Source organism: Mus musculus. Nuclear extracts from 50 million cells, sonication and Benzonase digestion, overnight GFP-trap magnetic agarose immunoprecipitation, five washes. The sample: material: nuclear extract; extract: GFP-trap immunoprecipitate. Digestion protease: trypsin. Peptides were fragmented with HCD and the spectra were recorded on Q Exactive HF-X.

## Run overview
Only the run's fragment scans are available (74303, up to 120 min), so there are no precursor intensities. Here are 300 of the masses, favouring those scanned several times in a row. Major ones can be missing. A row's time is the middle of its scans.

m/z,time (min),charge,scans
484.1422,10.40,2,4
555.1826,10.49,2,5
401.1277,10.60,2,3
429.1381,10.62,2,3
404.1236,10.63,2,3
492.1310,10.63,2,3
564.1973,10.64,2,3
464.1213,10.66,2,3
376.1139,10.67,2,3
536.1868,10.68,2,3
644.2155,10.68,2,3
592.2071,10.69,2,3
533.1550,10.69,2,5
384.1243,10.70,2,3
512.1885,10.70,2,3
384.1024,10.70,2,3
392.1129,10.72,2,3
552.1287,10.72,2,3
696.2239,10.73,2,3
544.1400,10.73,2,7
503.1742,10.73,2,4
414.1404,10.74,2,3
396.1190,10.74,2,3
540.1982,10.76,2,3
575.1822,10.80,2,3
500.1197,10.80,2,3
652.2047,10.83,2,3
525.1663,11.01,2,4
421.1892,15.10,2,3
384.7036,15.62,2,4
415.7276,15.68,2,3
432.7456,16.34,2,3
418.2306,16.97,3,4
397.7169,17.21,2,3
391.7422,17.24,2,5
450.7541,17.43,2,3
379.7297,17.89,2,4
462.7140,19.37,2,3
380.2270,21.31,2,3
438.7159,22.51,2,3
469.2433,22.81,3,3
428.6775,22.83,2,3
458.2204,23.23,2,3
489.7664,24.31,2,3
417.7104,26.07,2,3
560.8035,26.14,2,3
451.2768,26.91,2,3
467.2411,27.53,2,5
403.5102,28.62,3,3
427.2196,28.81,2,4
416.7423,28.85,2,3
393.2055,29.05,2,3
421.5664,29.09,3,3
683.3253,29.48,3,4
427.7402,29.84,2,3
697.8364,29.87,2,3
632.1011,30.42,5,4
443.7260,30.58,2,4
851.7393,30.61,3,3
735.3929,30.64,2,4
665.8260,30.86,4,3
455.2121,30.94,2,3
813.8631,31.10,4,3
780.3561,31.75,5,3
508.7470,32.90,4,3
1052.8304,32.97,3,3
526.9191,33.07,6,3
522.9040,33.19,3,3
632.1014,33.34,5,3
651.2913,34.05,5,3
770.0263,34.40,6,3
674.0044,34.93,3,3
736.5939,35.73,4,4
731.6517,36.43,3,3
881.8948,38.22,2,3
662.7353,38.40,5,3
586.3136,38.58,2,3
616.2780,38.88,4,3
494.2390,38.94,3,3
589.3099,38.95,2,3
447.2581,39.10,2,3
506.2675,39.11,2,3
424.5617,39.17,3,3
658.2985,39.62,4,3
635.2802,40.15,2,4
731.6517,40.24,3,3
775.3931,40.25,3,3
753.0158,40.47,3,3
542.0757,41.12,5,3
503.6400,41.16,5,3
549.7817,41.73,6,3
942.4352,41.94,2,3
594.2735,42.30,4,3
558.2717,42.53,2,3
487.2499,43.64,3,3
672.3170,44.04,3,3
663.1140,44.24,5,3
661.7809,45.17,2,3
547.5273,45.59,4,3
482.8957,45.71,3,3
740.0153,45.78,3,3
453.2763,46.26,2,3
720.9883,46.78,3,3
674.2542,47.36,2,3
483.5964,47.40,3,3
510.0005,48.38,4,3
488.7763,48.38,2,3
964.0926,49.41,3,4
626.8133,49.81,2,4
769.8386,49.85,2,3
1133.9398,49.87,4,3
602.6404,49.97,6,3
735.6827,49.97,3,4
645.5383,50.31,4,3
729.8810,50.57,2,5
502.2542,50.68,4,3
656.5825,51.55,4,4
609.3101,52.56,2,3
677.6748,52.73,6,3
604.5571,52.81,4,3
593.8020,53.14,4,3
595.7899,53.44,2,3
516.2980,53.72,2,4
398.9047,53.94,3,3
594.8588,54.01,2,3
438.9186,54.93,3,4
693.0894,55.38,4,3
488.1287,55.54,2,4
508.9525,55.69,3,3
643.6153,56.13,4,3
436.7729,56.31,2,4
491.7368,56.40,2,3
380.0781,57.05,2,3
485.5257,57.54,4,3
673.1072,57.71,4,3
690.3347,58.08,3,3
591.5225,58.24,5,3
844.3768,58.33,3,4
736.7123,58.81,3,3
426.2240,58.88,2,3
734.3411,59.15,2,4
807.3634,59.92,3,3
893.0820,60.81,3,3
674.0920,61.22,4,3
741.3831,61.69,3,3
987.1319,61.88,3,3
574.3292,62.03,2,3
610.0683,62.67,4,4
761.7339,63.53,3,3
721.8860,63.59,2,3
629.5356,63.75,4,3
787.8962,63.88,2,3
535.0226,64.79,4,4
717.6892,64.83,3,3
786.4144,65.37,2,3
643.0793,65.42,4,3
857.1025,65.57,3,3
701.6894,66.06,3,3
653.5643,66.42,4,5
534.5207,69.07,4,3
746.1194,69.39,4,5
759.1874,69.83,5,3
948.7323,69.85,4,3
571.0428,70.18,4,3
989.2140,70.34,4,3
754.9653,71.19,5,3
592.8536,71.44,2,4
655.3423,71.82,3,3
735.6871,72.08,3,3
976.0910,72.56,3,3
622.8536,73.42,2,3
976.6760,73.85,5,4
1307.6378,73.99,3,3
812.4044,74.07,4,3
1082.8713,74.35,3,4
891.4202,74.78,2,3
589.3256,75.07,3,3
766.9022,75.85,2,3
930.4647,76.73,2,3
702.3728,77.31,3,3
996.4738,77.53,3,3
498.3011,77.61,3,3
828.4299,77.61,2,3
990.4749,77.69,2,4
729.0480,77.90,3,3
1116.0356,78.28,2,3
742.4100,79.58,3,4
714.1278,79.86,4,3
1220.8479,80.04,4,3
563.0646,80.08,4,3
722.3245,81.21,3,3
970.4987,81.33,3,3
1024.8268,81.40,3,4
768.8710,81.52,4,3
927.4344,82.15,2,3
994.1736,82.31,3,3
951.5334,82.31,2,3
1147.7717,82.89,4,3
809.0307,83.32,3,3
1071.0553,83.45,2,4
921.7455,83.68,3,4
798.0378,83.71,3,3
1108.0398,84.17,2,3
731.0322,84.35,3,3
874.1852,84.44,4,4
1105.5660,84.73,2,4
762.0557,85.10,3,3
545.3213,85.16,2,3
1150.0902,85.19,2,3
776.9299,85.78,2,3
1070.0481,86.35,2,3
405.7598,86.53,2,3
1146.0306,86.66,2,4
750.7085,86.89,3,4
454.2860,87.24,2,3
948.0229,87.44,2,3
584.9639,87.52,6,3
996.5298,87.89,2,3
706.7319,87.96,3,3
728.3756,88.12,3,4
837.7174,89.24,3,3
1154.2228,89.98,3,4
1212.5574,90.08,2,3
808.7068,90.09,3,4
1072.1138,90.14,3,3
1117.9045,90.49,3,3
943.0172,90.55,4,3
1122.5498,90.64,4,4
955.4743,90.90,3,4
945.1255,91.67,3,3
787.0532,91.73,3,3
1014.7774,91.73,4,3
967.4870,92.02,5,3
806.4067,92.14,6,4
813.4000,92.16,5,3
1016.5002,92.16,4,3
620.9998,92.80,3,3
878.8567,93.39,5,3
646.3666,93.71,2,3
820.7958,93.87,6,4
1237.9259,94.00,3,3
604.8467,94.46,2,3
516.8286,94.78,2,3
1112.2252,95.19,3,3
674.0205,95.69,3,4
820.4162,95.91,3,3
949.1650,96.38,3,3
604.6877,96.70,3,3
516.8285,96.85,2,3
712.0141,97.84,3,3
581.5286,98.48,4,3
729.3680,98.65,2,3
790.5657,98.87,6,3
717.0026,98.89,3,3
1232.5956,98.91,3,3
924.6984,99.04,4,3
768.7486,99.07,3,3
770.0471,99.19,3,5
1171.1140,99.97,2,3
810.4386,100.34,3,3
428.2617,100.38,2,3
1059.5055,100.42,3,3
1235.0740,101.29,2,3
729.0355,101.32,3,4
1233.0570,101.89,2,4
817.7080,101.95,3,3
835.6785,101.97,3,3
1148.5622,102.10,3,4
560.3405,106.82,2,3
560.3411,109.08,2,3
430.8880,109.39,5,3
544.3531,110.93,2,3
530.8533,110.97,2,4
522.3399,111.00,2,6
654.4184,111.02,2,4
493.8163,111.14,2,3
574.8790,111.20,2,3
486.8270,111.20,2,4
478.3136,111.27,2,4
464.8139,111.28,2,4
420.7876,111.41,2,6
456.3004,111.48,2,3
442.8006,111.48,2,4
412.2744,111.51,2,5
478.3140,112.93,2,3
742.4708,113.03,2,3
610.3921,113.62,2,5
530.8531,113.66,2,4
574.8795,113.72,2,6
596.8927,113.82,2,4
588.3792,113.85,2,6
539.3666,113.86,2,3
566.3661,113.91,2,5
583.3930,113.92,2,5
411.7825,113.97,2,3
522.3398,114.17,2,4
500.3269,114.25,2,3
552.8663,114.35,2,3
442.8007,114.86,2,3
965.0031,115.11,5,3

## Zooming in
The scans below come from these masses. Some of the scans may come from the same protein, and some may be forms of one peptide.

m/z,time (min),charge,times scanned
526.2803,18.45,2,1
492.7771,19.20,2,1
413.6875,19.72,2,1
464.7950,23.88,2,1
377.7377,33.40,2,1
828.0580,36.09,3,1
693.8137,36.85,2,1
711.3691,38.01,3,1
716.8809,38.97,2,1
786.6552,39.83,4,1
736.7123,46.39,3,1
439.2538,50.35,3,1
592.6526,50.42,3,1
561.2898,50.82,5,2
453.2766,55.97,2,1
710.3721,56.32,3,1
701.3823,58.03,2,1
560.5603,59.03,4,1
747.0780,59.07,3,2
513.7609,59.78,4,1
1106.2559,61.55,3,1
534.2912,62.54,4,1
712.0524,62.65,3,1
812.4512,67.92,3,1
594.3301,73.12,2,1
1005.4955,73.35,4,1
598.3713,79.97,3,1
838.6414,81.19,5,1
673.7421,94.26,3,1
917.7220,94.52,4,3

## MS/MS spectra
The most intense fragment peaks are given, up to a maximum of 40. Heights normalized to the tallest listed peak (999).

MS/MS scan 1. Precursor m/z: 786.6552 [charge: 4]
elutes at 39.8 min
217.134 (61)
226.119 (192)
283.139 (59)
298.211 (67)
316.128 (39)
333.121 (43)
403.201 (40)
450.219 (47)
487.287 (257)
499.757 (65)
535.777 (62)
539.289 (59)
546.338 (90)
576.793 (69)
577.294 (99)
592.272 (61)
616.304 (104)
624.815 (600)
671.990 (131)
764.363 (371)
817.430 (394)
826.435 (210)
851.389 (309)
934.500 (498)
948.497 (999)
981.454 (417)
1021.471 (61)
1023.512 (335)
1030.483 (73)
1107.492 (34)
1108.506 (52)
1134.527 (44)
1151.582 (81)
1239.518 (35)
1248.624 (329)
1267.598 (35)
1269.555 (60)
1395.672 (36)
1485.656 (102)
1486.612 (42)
Annotated peaks:
487.287 → y(5)
1023.512 → y(11)
1248.624 → y(13)
624.815 → y(13)^2+
826.435 → b(18)^2+
948.497 → b(20)^2+
616.304 → y(13)-NH3^2+
817.430 → b(18)-H2O^2+
226.119 → PQ internal
283.139 → PQG internal
Top candidate: GRKPGAGRNPGTAVSASSPFPQGSFSGTPGSVK
Confidence in the match: tentative, 60%
Lower-ranked matches: none

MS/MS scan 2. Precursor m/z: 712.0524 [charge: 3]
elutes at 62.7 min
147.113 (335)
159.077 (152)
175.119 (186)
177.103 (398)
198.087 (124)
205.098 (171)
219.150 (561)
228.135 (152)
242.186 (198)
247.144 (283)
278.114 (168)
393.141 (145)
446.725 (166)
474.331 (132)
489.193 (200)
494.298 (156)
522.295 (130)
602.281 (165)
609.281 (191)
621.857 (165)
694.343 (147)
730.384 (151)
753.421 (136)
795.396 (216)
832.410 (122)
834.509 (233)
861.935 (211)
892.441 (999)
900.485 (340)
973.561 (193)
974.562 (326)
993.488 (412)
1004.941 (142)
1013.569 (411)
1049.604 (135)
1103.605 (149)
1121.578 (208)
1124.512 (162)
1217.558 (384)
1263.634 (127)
Annotated peaks:
147.113 → y(1)
522.295 → y(4)
694.343 → y(6)
795.396 → y(7)
892.441 → y(8)
446.725 → y(8)^2+
993.488 → y(9)
1121.578 → y(10)
861.935 → y(15)^2+
753.421 → b(7)
900.485 → b(8)
1013.569 → b(9)
621.857 → b(11)^2+
159.077 → TG internal
219.150 → FV-CO internal
242.186 → LK internal
247.144 → FV internal
602.281 → PDEFI internal
730.384 → PDEFIK internal
Top candidate: LGLKPDEFIKTPTGDEFVK
Confidence in the match: firm, 99%
Lower-ranked matches: none

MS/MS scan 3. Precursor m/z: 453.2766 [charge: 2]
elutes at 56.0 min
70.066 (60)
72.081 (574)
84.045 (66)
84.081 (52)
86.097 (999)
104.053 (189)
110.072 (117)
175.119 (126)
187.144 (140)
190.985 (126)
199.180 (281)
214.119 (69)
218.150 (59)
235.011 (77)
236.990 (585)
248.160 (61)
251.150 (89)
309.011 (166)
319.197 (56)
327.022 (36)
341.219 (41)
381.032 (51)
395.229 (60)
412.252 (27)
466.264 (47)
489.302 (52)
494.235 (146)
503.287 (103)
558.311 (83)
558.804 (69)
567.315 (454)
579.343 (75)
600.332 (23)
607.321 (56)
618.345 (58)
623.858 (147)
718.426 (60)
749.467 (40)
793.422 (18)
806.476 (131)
Annotated peaks:
248.160 → y(2)
395.229 → y(3)
466.264 → y(4)
579.343 → y(5)
806.476 → y(8)
214.119 → b(3)
341.219 → GGLL internal
72.081 → immonium V
84.081 → immonium K-NH3
86.097 → immonium L/I
Top candidate: VGGLLAFTK
Confidence in the match: firm, 99%
Lower-ranked matches: none

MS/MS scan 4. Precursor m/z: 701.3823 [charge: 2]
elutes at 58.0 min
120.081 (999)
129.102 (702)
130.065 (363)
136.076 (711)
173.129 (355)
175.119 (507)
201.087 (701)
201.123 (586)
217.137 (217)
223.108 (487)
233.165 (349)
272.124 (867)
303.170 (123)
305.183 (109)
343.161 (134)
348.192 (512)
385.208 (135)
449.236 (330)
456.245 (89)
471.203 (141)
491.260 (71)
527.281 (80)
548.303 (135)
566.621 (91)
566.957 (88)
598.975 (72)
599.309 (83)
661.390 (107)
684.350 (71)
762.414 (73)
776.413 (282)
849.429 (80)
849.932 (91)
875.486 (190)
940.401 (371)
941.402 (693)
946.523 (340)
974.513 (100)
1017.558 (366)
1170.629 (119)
Annotated peaks:
449.236 → y(4)
548.303 → y(5)
661.390 → y(6)
776.413 → y(7)
875.486 → y(8)
946.523 → y(9)
1017.558 → y(10)
201.087 → b(2)
272.124 → b(3)
385.208 → b(4)
456.245 → b(5)
527.281 → b(6)
129.102 → y(1)-H2O
Top candidate: AEALAAVDIVSQSK
Confidence in the match: firm, 99%
Lower-ranked matches: none

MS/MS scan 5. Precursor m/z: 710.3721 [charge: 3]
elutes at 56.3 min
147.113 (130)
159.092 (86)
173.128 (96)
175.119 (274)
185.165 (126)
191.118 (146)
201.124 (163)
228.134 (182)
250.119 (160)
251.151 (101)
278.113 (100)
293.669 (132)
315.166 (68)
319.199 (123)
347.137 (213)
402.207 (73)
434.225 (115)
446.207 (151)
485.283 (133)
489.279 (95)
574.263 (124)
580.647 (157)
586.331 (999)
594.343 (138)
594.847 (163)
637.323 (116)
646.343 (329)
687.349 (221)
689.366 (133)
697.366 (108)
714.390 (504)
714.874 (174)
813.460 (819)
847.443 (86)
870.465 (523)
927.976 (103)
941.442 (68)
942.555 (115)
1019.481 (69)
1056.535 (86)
Annotated peaks: no ion series assigned
Top candidate: none found

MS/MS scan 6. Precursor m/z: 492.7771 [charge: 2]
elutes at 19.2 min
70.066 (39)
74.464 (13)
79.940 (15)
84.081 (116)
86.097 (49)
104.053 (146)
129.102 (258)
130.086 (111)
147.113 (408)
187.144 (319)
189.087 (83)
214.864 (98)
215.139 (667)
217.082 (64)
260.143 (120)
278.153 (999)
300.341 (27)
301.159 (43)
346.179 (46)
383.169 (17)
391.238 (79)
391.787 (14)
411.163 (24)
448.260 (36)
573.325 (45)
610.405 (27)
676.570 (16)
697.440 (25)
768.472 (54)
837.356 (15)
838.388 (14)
Annotated peaks:
147.113 → y(1)
610.405 → y(5)
697.440 → y(6)
768.472 → y(7)
217.082 → b(2)
129.102 → y(1)-H2O
130.086 → y(1)-NH3
189.087 → a(2)
70.066 → immonium P
84.081 → immonium K-NH3
86.097 → immonium L/I
Top candidate: SEASPRPLK
Confidence in the match: fair, 80%
Lower-ranked matches: none

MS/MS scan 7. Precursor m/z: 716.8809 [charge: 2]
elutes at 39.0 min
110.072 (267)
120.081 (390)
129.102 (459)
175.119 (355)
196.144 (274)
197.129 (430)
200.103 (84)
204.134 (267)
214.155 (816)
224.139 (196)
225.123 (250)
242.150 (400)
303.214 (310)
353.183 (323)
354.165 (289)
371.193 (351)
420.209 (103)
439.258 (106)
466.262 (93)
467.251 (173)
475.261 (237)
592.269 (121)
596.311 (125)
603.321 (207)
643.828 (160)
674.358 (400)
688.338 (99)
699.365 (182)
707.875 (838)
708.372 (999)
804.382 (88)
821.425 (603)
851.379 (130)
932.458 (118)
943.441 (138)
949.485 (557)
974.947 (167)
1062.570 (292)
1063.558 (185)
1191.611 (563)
Annotated peaks:
303.214 → y(2)
475.261 → y(4)
603.321 → y(5)
674.358 → y(6)
821.425 → y(7)
949.485 → y(8)
1062.570 → y(9)
1191.611 → y(10)
596.311 → y(10)^2+
242.150 → b(2)
371.193 → b(3)
643.828 → b(11)^2+
129.102 → y(1)-H2O
932.458 → y(8)-NH3
224.139 → b(2)-H2O
225.123 → b(2)-NH3
353.183 → b(3)-H2O
354.165 → b(3)-NH3
466.262 → b(4)-H2O
467.251 → b(4)-NH3
214.155 → a(2)
707.875 → parent-H2O^2+
708.372 → parent-NH3^2+
200.103 → AQ internal
120.081 → immonium F
Top candidate: QIEIQFAQGDRK
Confidence in the match: firm, 99%
Lower-ranked matches: none

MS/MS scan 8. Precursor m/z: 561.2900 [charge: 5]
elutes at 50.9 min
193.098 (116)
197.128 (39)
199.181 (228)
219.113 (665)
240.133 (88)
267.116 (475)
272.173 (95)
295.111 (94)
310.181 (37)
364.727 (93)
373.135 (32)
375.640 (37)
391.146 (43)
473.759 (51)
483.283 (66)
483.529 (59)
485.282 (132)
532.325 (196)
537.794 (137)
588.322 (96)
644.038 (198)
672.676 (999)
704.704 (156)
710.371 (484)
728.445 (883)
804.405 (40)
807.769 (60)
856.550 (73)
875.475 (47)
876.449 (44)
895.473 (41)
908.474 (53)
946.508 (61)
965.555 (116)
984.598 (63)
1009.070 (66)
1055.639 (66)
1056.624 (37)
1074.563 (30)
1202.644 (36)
Annotated peaks:
272.173 → y(2)
532.325 → y(4)
728.445 → y(6)
364.727 → y(6)^2+
856.550 → y(7)
984.598 → y(8)
1055.639 → y(9)
965.555 → y(16)^2+
644.038 → y(16)^3+
1009.070 → y(17)^2+
807.769 → y(21)^3+
295.111 → b(2)
1202.644 → y(21)-NH3^2+
267.116 → a(2)
391.146 → SSDT internal
Top candidate: YMSSDTTSPELREHLAQKPVFLPR
Confidence in the match: good, 90%
Lower-ranked matches: none

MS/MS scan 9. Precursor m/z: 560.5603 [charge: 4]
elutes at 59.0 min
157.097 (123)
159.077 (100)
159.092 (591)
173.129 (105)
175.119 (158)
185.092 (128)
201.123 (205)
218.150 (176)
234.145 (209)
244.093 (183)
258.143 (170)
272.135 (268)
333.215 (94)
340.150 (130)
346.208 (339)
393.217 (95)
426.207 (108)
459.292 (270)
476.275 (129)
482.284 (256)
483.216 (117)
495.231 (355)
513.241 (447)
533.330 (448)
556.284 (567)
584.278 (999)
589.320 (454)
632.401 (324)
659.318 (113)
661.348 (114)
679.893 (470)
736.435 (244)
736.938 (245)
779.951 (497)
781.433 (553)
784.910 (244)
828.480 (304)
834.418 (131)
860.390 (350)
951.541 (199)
Annotated peaks:
218.150 → y(2)
346.208 → y(4)
459.292 → y(5)
679.893 → y(13)^2+
736.435 → y(14)^2+
779.951 → y(15)^2+
828.480 → y(16)^2+
272.135 → b(2)
426.207 → b(4)
513.241 → b(5)
584.278 → b(6)
201.123 → y(2)-NH3
495.231 → b(5)-H2O
556.284 → a(6)
157.097 → PS-CO internal
159.077 → SA internal
185.092 → PS internal
258.143 → SLG internal
736.938 → y(14)^2+ isotope
Top candidate: RDPGSAPSLGDRVPYVIIGAAK
Confidence in the match: firm, 99%
Lower-ranked matches: none

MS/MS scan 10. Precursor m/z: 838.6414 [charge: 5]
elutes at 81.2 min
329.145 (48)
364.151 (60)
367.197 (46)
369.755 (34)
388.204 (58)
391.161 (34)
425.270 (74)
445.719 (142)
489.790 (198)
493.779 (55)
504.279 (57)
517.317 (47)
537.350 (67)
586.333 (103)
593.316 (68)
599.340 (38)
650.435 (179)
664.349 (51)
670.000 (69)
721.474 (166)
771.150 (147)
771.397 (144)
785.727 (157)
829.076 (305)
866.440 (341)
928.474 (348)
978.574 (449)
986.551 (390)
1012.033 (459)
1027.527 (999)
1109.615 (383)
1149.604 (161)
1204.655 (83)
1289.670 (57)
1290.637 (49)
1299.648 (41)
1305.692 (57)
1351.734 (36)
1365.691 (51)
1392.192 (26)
Annotated peaks:
504.279 → y(4)
388.204 → y(6)^2+
445.719 → y(7)^2+
670.000 → y(17)^3+
785.727 → y(20)^3+
866.440 → y(22)^3+
1392.192 → y(24)^2+
928.474 → y(24)^3+
1027.527 → y(27)^3+
537.350 → b(5)
650.435 → b(6)
721.474 → b(7)
425.270 → b(8)^2+
978.574 → b(9)
489.790 → b(9)^2+
1109.615 → b(10)
1290.637 → y(22)-NH3^2+
329.145 → AQE internal
364.151 → EYA internal
Top candidate: IRGPLLAQEMPTVSVLEYALPQRPLQGPEDDRDLSER
Confidence in the match: good, 90%
Lower-ranked matches: none

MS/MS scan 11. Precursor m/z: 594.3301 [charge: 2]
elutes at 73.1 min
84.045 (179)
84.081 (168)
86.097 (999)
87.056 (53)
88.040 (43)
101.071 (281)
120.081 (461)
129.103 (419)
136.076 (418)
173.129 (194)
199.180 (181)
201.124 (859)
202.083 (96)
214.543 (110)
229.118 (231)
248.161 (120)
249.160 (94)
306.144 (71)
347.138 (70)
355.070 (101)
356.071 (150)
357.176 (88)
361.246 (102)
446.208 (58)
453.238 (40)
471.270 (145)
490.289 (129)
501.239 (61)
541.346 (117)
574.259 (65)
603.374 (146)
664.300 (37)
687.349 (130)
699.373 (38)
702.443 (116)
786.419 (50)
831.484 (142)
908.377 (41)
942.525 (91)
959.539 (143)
Annotated peaks:
248.161 → y(2)
361.246 → y(3)
490.289 → y(4)
603.374 → y(5)
702.443 → y(6)
831.484 → y(7)
959.539 → y(8)
229.118 → b(2)
357.176 → b(3)
129.103 → y(1)-H2O
942.525 → y(8)-NH3
471.270 → y(8)-H2O^2+
88.040 → a(1)
201.124 → a(2)
84.045 → immonium E-H2O
84.081 → immonium K-NH3
86.097 → immonium L/I
101.071 → immonium Q
Top candidate: DLQEVIELTK
Confidence in the match: firm, 99%
Lower-ranked matches: none

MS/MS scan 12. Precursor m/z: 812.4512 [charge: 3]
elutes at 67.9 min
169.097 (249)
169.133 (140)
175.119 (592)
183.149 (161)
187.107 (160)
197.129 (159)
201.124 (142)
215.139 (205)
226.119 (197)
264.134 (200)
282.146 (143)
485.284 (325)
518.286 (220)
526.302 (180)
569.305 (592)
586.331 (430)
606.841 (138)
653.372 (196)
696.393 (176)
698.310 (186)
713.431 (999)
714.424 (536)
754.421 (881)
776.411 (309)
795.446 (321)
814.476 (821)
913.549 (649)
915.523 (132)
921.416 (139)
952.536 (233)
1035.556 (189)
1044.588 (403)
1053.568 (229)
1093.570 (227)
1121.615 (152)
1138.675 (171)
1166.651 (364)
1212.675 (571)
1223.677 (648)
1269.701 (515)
Annotated peaks:
175.119 → y(1)
713.431 → y(7)
814.476 → y(8)
913.549 → y(9)
1044.588 → y(10)
1212.675 → y(12)
606.841 → y(12)^2+
1269.701 → y(13)
754.421 → b(8)
1053.568 → b(11)
1166.651 → b(12)
1223.677 → b(13)
696.393 → b(15)^2+
1035.556 → b(11)-H2O
518.286 → b(11)-H2O^2+
169.097 → PA internal
197.129 → TL-H2O internal
201.124 → VT internal
215.139 → TL internal
226.119 → GPA internal
Top candidate: RPASTAGLPTTLGPAMVTPGVATIR
Confidence in the match: good, 90%
Lower-ranked matches: none

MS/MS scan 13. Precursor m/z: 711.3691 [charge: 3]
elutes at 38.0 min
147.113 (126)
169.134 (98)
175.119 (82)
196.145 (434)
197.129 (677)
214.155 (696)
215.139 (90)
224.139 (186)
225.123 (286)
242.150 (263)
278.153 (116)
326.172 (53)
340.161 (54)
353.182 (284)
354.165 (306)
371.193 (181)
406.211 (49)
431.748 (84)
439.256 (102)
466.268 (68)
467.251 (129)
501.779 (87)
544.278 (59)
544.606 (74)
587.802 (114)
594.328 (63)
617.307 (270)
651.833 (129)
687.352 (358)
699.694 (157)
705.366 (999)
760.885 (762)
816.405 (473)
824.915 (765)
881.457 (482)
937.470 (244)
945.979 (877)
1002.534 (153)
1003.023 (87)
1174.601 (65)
Relative to scan 7, this peptide measures about 699.34 Da heavier. Shared peaks include that scan's b(2) and b(3). Shifted by that mass, divided by the ion's charge: scan 7's y(4) to 1174.601 (y(10) here), y(10)^2+ to 945.979 (y(16)^2+ here).
Annotated peaks:
147.113 → y(1)
278.153 → y(2)
406.211 → y(3)
617.307 → y(5)
501.779 → y(8)^2+
1174.601 → y(10)
587.802 → y(10)^2+
651.833 → y(11)^2+
687.352 → y(12)^2+
760.885 → y(13)^2+
824.915 → y(14)^2+
881.457 → y(15)^2+
945.979 → y(16)^2+
242.150 → b(2)
371.193 → b(3)
816.405 → y(14)-NH3^2+
937.470 → y(16)-NH3^2+
224.139 → b(2)-H2O
225.123 → b(2)-NH3
353.182 → b(3)-H2O
354.165 → b(3)-NH3
466.268 → b(4)-H2O
467.251 → b(4)-NH3
594.328 → b(5)-H2O
214.155 → a(2)
705.366 → parent-H2O^3+
340.161 → PNQ internal
Top candidate: QIEIQFAQGDRKTPNQMK
Confidence in the match: firm, 99%
Lower-ranked matches: none

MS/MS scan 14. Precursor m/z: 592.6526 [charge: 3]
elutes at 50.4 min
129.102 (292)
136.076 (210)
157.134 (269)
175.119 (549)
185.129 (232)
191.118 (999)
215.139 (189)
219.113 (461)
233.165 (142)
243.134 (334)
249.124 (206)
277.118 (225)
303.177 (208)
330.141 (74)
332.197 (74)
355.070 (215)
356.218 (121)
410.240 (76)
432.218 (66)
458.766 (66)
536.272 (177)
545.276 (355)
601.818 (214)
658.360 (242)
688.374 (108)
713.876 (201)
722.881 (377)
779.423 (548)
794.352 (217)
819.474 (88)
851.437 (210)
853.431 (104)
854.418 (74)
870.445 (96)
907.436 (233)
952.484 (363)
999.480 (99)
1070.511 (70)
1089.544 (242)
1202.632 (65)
Annotated peaks:
175.119 → y(1)
303.177 → y(2)
432.218 → y(3)
688.374 → y(5)
851.437 → y(6)
952.484 → y(7)
1089.544 → y(8)
545.276 → y(8)^2+
1202.632 → y(9)
601.818 → y(9)^2+
658.360 → y(10)^2+
722.881 → y(11)^2+
779.423 → y(12)^2+
219.113 → b(2)
332.197 → b(3)
536.272 → y(8)-H2O^2+
713.876 → y(11)-H2O^2+
191.118 → a(2)
215.139 → LE-CO internal
243.134 → LE internal
356.218 → LEI internal
136.076 → immonium Y
Top candidate: AFLEILHTYQKEQR
Confidence in the match: firm, 99%
Lower-ranked matches: none

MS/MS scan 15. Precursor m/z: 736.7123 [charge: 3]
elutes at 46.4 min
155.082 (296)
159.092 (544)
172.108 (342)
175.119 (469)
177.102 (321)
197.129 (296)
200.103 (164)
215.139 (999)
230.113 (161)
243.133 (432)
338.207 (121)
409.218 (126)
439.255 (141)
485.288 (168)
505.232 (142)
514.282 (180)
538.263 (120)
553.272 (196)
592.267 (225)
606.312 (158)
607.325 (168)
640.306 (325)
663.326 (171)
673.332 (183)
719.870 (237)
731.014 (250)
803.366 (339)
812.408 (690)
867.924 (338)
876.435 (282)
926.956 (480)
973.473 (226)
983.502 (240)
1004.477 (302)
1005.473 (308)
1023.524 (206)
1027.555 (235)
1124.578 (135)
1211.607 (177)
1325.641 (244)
Annotated peaks:
175.119 → y(1)
409.218 → y(3)
538.263 → y(4)
1023.524 → y(9)
1124.578 → y(10)
1211.607 → y(11)
606.312 → y(11)^2+
1325.641 → y(12)
663.326 → y(12)^2+
719.870 → y(13)^2+
812.408 → y(15)^2+
876.435 → y(16)^2+
926.956 → y(17)^2+
983.502 → y(18)^2+
243.133 → b(2)
867.924 → y(16)-NH3^2+
338.207 → b(3)-H2O
439.255 → b(4)-H2O
215.139 → a(2)
230.113 → TQ internal
Top candidate: EILTQGQLNSTSGVNKESFR
Confidence in the match: firm, 99%
Lower-ranked matches: none

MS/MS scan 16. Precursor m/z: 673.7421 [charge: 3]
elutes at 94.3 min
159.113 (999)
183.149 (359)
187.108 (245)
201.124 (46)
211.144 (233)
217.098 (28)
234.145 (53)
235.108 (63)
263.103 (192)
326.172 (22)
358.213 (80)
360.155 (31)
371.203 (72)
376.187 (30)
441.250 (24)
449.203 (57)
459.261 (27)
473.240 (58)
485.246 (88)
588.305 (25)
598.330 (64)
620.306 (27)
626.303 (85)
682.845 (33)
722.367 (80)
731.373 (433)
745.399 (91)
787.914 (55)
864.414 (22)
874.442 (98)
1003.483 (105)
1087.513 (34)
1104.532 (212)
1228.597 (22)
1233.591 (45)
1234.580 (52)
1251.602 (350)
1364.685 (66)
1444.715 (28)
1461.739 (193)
Annotated peaks: no ion series assigned
Top candidate: not identified

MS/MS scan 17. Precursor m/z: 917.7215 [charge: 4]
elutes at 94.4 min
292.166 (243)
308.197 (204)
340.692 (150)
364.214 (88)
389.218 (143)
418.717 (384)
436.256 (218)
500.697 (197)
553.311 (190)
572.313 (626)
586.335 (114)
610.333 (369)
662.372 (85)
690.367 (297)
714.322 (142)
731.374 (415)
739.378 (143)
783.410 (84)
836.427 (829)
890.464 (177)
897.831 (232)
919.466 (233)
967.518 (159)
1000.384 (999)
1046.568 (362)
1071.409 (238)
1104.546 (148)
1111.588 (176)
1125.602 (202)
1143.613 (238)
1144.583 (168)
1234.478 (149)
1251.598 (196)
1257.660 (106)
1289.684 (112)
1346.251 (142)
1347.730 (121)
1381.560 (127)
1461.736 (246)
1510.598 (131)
Annotated peaks:
553.311 → y(5)
610.333 → y(6)
739.378 → y(7)
836.427 → y(8)
418.717 → y(8)^2+
1046.568 → y(10)
1143.613 → y(11)
572.313 → y(11)^2+
1125.602 → y(11)-H2O
292.166 → PPP internal
308.197 → PPL internal
389.218 → IFQ internal
Top candidate: ALDPSTEPLIFQQLEIDHYVGSAPPLPEGPPPSR
Confidence in the match: tentative, 60%
Lower-ranked matches: none

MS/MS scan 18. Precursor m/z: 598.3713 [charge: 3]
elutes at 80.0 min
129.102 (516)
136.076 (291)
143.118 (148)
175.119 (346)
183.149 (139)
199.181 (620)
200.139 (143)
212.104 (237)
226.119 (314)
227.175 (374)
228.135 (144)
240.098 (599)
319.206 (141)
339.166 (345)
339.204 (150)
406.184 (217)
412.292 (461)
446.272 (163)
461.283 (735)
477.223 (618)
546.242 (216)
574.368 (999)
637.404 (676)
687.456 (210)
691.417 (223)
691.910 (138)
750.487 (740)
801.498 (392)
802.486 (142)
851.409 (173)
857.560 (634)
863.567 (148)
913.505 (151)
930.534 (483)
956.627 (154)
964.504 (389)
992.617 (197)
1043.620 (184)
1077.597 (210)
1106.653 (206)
Annotated peaks:
461.283 → y(4)
574.368 → y(5)
687.456 → y(6)
801.498 → y(7)
930.534 → y(8)
1043.620 → y(9)
691.417 → y(12)^2+
412.292 → b(4)
637.404 → b(6)
319.206 → b(6)^2+
750.487 → b(7)
863.567 → b(8)
992.617 → b(9)
1106.653 → b(10)
129.102 → y(1)-H2O
913.505 → y(8)-NH3
199.181 → LL-CO internal
200.139 → NL-CO internal
226.119 → PQ internal
227.175 → LL internal
228.135 → NL internal
339.204 → LPQ internal
Top candidate: KGLLPQILENLLSARK
Confidence in the match: firm, 99%
Lower-ranked matches: none

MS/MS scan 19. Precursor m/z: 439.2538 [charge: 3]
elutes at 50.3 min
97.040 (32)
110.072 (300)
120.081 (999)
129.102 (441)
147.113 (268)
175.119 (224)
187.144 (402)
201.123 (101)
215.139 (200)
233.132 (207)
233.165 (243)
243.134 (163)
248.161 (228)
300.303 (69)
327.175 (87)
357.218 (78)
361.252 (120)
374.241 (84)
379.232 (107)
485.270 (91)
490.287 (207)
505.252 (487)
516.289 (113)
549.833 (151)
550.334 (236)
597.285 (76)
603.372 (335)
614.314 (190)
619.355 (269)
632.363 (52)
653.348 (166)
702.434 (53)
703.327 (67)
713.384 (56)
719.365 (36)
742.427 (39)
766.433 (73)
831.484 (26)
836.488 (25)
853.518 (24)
Compared with scan 11, the neutral mass is about 128.09 Da heavier. The peaks in common include that scan's y(2), y(4), y(5), y(6) and y(7). Shifted by that mass: scan 11's b(2) to 357.218 (b(3) here), b(3) to 485.270 (b(4) here).
Annotated peaks:
147.113 → y(1)
248.161 → y(2)
490.287 → y(4)
603.372 → y(5)
702.434 → y(6)
831.484 → y(7)
357.218 → b(3)
485.270 → b(4)
614.314 → b(5)
713.384 → b(6)
129.102 → y(1)-H2O
597.285 → b(5)-NH3
Top candidate: KDLQEVIELTK
Confidence in the match: firm, 99%
Lower-ranked matches: none

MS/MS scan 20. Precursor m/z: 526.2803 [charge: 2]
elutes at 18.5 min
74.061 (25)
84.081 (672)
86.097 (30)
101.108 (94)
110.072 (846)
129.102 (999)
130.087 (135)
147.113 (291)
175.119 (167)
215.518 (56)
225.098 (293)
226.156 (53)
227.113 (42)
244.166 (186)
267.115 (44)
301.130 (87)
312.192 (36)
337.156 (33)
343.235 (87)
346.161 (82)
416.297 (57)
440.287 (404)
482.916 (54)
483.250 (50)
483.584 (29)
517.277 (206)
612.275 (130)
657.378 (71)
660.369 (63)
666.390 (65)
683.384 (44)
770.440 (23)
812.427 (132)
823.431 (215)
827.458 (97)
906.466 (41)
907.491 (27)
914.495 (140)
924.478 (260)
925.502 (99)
Annotated peaks:
147.113 → y(1)
343.235 → y(3)
440.287 → y(4)
770.440 → y(8)
827.458 → y(9)
914.495 → y(10)
225.098 → b(2)
612.275 → b(7)
129.102 → y(1)-H2O
130.087 → y(1)-NH3
346.161 → b(8)-H2O^2+
517.277 → parent-H2O^2+
74.061 → immonium T
84.081 → immonium K-NH3
101.108 → immonium K
110.072 → immonium H
Top candidate: HSGTGATPPVK
Confidence in the match: firm, 99%
Lower-ranked matches: none

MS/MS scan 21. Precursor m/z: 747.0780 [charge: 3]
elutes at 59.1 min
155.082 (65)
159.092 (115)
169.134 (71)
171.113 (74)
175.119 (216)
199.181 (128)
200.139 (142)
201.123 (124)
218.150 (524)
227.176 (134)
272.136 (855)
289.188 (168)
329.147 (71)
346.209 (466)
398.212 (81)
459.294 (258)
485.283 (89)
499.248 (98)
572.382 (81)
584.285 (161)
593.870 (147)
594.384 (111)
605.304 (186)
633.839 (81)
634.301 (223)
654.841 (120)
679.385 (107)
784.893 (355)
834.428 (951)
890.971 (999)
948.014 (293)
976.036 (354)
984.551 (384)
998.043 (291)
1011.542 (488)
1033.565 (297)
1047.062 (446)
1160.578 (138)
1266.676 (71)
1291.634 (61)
Same neutral mass as scan 9, at another charge and at about the same time. Shared peaks include that scan's b(2), b(6), y(2), y(4) and y(5).
Annotated peaks:
218.150 → y(2)
289.188 → y(3)
346.209 → y(4)
459.294 → y(5)
572.382 → y(6)
593.870 → y(11)^2+
984.551 → y(20)^2+
272.136 → b(2)
584.285 → b(6)
605.304 → b(12)^2+
654.841 → b(13)^2+
784.893 → b(15)^2+
834.428 → b(16)^2+
890.971 → b(17)^2+
1011.542 → b(20)^2+
1047.062 → b(21)^2+
200.139 → y(2)-H2O
201.123 → y(2)-NH3
1291.634 → b(13)-NH3
155.082 → PG internal
171.113 → LG internal
199.181 → II-CO internal
227.176 → II internal
Top candidate: RDPGSAPSLGDRVPYVIIGAAK
Confidence in the match: firm, 99%
Lower-ranked matches: none

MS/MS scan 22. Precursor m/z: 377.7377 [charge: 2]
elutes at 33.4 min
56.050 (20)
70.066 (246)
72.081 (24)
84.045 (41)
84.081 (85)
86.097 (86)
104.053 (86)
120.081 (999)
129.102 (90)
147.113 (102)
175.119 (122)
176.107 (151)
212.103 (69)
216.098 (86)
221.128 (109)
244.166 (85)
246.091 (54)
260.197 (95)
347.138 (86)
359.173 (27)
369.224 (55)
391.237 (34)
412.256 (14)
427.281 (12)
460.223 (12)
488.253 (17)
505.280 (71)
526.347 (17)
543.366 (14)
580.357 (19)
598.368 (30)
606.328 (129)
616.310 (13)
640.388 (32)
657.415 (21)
Annotated peaks: no ion series assigned
Top candidate: unidentified

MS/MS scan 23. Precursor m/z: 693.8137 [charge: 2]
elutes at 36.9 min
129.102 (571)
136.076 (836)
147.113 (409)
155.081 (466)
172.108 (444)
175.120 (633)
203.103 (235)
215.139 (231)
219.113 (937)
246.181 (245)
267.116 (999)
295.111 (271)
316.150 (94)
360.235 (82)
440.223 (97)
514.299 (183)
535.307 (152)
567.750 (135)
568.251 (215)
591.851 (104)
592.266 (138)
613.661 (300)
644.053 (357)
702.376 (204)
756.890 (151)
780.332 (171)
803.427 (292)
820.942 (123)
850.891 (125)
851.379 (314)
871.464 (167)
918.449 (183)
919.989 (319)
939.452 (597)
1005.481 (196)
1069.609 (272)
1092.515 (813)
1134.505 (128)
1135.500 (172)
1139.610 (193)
Annotated peaks:
175.120 → y(1)
514.299 → y(4)
702.376 → y(6)
803.427 → y(7)
918.449 → y(8)
1005.481 → y(9)
1092.515 → y(10)
295.111 → b(2)
267.116 → a(2)
136.076 → immonium Y
Top candidate: YMSSDTTSPELR
Confidence in the match: firm, 99%
Lower-ranked matches: none

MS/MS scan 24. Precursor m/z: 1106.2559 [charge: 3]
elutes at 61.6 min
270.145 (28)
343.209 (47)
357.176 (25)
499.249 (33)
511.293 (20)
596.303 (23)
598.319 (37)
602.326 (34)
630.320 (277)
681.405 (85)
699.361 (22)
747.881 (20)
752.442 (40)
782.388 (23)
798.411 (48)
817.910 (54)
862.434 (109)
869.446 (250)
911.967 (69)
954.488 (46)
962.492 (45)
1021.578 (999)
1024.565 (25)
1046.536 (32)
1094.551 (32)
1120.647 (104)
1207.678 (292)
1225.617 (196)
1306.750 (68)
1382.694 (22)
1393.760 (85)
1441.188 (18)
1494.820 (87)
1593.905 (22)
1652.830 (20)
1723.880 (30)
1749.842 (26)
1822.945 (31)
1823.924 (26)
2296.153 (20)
Annotated peaks:
343.209 → y(3)
681.405 → y(7)
752.442 → y(8)
1021.578 → y(11)
511.293 → y(11)^2+
1120.647 → y(12)
1207.678 → y(13)
1306.750 → y(14)
1494.820 → y(16)
1593.905 → y(17)
630.320 → b(6)
798.411 → b(8)
869.446 → b(9)
1225.617 → b(13)
747.881 → b(16)^2+
1652.830 → b(18)
862.434 → b(19)^2+
1822.945 → b(20)
911.967 → b(20)^2+
962.492 → b(21)^2+
782.388 → b(17)-H2O^2+
817.910 → b(18)-H2O^2+
1046.536 → b(23)-H2O^2+
602.326 → a(6)
270.145 → APT internal
357.176 → APTS internal
499.249 → PATSAA internal
Top candidate: RESASVPAAPTSAPATSAAVTSVSVPATAPVAAPAR
Confidence in the match: good, 90%
Lower-ranked matches: none

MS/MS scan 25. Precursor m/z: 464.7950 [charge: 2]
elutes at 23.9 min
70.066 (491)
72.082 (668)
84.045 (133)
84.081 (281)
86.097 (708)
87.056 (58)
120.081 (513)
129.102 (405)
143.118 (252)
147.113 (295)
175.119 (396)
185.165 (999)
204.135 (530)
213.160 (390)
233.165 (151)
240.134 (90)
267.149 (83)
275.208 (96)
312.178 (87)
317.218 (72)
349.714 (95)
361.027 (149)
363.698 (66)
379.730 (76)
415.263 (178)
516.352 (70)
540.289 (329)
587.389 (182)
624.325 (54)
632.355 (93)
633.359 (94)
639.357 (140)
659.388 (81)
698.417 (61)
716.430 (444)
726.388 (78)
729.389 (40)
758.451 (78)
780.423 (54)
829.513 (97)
Annotated peaks:
147.113 → y(1)
275.208 → y(2)
516.352 → y(4)
587.389 → y(5)
716.430 → y(6)
829.513 → y(7)
415.263 → y(7)^2+
213.160 → b(2)
129.102 → y(1)-H2O
698.417 → y(6)-H2O
349.714 → y(6)-H2O^2+
185.165 → a(2)
72.082 → immonium V
84.045 → immonium E-H2O
84.081 → immonium K-NH3
86.097 → immonium L/I
Top candidate: VLEAIQKK
Confidence in the match: firm, 99%
Lower-ranked matches: none

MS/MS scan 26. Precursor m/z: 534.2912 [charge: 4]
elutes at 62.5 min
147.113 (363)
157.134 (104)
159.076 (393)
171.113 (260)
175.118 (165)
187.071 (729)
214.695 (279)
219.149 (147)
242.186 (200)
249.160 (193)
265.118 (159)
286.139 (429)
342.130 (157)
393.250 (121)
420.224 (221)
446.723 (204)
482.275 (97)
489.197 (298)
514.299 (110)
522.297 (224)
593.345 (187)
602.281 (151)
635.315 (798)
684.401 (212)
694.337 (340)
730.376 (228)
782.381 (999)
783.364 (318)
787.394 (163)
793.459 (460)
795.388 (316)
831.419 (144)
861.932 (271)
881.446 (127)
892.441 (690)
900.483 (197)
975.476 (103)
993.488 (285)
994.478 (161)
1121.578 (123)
The same neutral mass as scan 2, in a different charge state and at about the same time. The peaks in common include that scan's y(4), y(6), y(7), y(8), y(8)^2+, y(9), y(10) and y(15)^2+.
Annotated peaks:
147.113 → y(1)
393.250 → y(3)
522.297 → y(4)
694.337 → y(6)
795.388 → y(7)
892.441 → y(8)
446.723 → y(8)^2+
993.488 → y(9)
1121.578 → y(10)
861.932 → y(15)^2+
171.113 → b(2)
900.483 → b(8)
975.476 → y(9)-H2O
342.130 → PDE internal
489.197 → PDEF internal
602.281 → PDEFI internal
730.376 → PDEFIK internal
Top candidate: LGLKPDEFIKTPTGDEFVK
Confidence in the match: firm, 99%
Lower-ranked matches: none

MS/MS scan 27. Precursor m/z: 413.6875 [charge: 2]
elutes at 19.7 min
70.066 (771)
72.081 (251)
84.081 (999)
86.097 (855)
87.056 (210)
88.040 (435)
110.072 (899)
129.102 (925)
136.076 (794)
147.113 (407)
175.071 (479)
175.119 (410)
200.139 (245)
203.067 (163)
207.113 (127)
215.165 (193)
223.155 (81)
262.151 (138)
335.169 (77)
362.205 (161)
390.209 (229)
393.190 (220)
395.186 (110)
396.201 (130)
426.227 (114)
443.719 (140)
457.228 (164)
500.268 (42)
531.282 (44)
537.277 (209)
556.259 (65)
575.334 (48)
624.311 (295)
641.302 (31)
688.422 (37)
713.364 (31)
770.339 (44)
Annotated peaks:
175.119 → y(1)
262.151 → y(2)
390.209 → y(3)
537.277 → y(4)
624.311 → y(5)
203.067 → b(2)
88.040 → a(1)
175.071 → a(2)
Top candidate: DSSFQSR
Confidence in the match: firm, 99%
Lower-ranked matches: none

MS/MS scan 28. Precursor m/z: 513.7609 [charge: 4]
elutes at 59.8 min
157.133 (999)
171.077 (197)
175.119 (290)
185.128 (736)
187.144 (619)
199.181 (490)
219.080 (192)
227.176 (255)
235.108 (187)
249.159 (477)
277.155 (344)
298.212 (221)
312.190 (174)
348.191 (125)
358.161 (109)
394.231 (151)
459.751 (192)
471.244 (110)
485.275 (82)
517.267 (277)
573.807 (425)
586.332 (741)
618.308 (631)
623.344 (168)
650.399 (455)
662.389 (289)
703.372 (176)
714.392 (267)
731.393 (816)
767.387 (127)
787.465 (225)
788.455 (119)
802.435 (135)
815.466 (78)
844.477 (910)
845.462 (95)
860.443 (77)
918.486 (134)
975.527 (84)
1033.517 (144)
Annotated peaks:
650.399 → y(5)
787.465 → y(6)
394.231 → y(6)^2+
918.486 → y(7)
459.751 → y(7)^2+
1033.517 → y(8)
517.267 → y(8)^2+
573.807 → y(9)^2+
623.344 → y(10)^2+
277.155 → b(2)
348.191 → b(3)
249.159 → a(2)
Top candidate: LYASDQEVLDMHSFLRK
Confidence in the match: firm, 99%
Lower-ranked matches: none

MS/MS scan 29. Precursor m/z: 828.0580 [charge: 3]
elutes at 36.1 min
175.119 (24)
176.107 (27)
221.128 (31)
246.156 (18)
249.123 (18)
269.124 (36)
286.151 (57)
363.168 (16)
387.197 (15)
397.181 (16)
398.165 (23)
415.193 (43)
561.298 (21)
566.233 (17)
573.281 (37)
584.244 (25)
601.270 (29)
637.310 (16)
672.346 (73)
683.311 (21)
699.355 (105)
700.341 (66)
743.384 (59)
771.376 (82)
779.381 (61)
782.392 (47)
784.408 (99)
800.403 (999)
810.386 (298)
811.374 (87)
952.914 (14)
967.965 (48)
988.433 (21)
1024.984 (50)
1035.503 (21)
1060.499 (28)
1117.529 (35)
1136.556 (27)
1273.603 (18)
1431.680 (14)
Annotated peaks:
175.119 → y(1)
246.156 → y(2)
561.298 → y(5)
1035.503 → y(10)
1136.556 → y(11)
1273.603 → y(12)
637.310 → y(12)^2+
1431.680 → y(14)
967.965 → y(18)^2+
1024.984 → y(19)^2+
1060.499 → y(20)^2+
1117.529 → y(21)^2+
249.123 → b(2)
363.168 → b(3)
811.374 → b(15)^2+
952.914 → b(18)-NH3^2+
221.128 → a(2)
Top candidate: FTNANFQEVSAHTSSGKDVSEAR
Confidence in the match: firm, 99%
Lower-ranked matches: none

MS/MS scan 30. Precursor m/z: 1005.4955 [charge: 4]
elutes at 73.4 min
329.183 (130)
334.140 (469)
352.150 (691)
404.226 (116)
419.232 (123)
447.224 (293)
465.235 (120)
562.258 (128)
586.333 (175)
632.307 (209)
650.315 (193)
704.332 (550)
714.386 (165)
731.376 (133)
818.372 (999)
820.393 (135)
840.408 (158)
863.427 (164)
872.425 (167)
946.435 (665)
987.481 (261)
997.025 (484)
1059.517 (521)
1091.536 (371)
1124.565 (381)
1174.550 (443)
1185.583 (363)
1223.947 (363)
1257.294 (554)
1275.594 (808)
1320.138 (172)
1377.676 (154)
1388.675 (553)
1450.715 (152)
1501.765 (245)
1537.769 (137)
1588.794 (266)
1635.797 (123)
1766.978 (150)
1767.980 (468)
Annotated peaks:
404.226 → y(3)
704.332 → y(6)
818.372 → y(7)
946.435 → y(8)
1059.517 → y(9)
1174.550 → y(10)
1275.594 → y(11)
1388.675 → y(12)
1501.765 → y(13)
1588.794 → y(14)
863.427 → y(15)^2+
1320.138 → y(23)^2+
1635.797 → y(28)^2+
1185.583 → y(31)^3+
352.150 → b(3)
465.235 → b(4)
650.315 → b(6)
987.481 → b(26)^3+
334.140 → b(3)-H2O
447.224 → b(4)-H2O
632.307 → b(6)-H2O
731.376 → b(7)-H2O
329.183 → TLN internal
Top candidate: SYTLNAVSFHFLGEQKEDVQHSIITDLQNGNEQTR
Confidence in the match: good, 90%
Lower-ranked matches: none

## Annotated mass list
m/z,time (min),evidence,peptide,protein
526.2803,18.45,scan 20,HSGTGATPPVK,Sin3a
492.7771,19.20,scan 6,SEASPRPLK (uncertain),"Mycn, if the peptide is right"
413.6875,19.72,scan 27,DSSFQSR,Pold1
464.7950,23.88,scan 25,VLEAIQKK,Sin3a
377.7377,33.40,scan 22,unassigned,-
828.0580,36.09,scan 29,FTNANFQEVSAHTSSGKDVSEAR,Mllt10
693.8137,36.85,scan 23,YMSSDTTSPELR,Sin3a
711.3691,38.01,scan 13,QIEIQFAQGDRKTPNQMK,Srsf10
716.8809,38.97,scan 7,QIEIQFAQGDRK,Srsf10
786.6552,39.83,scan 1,GRKPGAGRNPGTAVSASSPFPQGSFSGTPGSVK (uncertain),"Mllt10, if the peptide is right"
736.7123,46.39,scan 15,EILTQGQLNSTSGVNKESFR,Rsbn1
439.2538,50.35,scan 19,KDLQEVIELTK,Smndc1
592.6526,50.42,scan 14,AFLEILHTYQKEQR,Sin3a
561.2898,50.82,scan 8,YMSSDTTSPELREHLAQKPVFLPR,Sin3a
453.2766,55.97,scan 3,VGGLLAFTK,Pold1
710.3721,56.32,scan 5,unassigned,-
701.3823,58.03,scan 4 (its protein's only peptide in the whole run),AEALAAVDIVSQSK,Pou4f2 (rests on one peptide)
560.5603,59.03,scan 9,RDPGSAPSLGDRVPYVIIGAAK,Pold1
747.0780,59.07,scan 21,RDPGSAPSLGDRVPYVIIGAAK,Pold1
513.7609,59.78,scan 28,LYASDQEVLDMHSFLRK,Pml
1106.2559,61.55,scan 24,RESASVPAAPTSAPATSAAVTSVSVPATAPVAAPAR,Mycn
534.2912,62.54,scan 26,LGLKPDEFIKTPTGDEFVK,Pold1
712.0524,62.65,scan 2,LGLKPDEFIKTPTGDEFVK,Pold1
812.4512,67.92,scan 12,RPASTAGLPTTLGPAMVTPGVATIR,Mtss1
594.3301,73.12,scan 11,DLQEVIELTK,Smndc1
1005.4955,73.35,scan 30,SYTLNAVSFHFLGEQKEDVQHSIITDLQNGNEQTR,Pold1
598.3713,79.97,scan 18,KGLLPQILENLLSARK,Pold1
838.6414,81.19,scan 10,IRGPLLAQEMPTVSVLEYALPQRPLQGPEDDRDLSER,Patl1
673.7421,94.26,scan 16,unassigned,-
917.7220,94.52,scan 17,ALDPSTEPLIFQQLEIDHYVGSAPPLPEGPPPSR (uncertain),"a variant or close relative of Pold1, if the peptide is right"

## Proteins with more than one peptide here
- Scans 2, 3, 9, 18, 21, 26, 27 and 30: 6 peptides of DNA polymerase delta catalytic subunit (Pold1, P52431). These scans cover residues 431-437, 469-503, 628-646, 651-666, 908-929 and 997-1005 of its 1105 residues. Scan 17 may belong here too.
- Scans 7 and 13: 2 peptides of Serine/arginine-rich splicing factor 10 (Srsf10, Q9R0U0). These scans cover residues 80-97 of its 262 residues.
- Scans 8, 14, 20, 23 and 25: 5 peptides of Paired amphipathic helix protein Sin3a (Sin3a, Q60520). These scans cover residues 327-340, 430-440, 633-640 and 1106-1129 of its 1274 residues.
- Scans 11 and 19: 2 peptides of Survival of motor neuron-related-splicing factor 30 (Smndc1, Q8BGT7). These scans cover residues 37-47 of its 238 residues.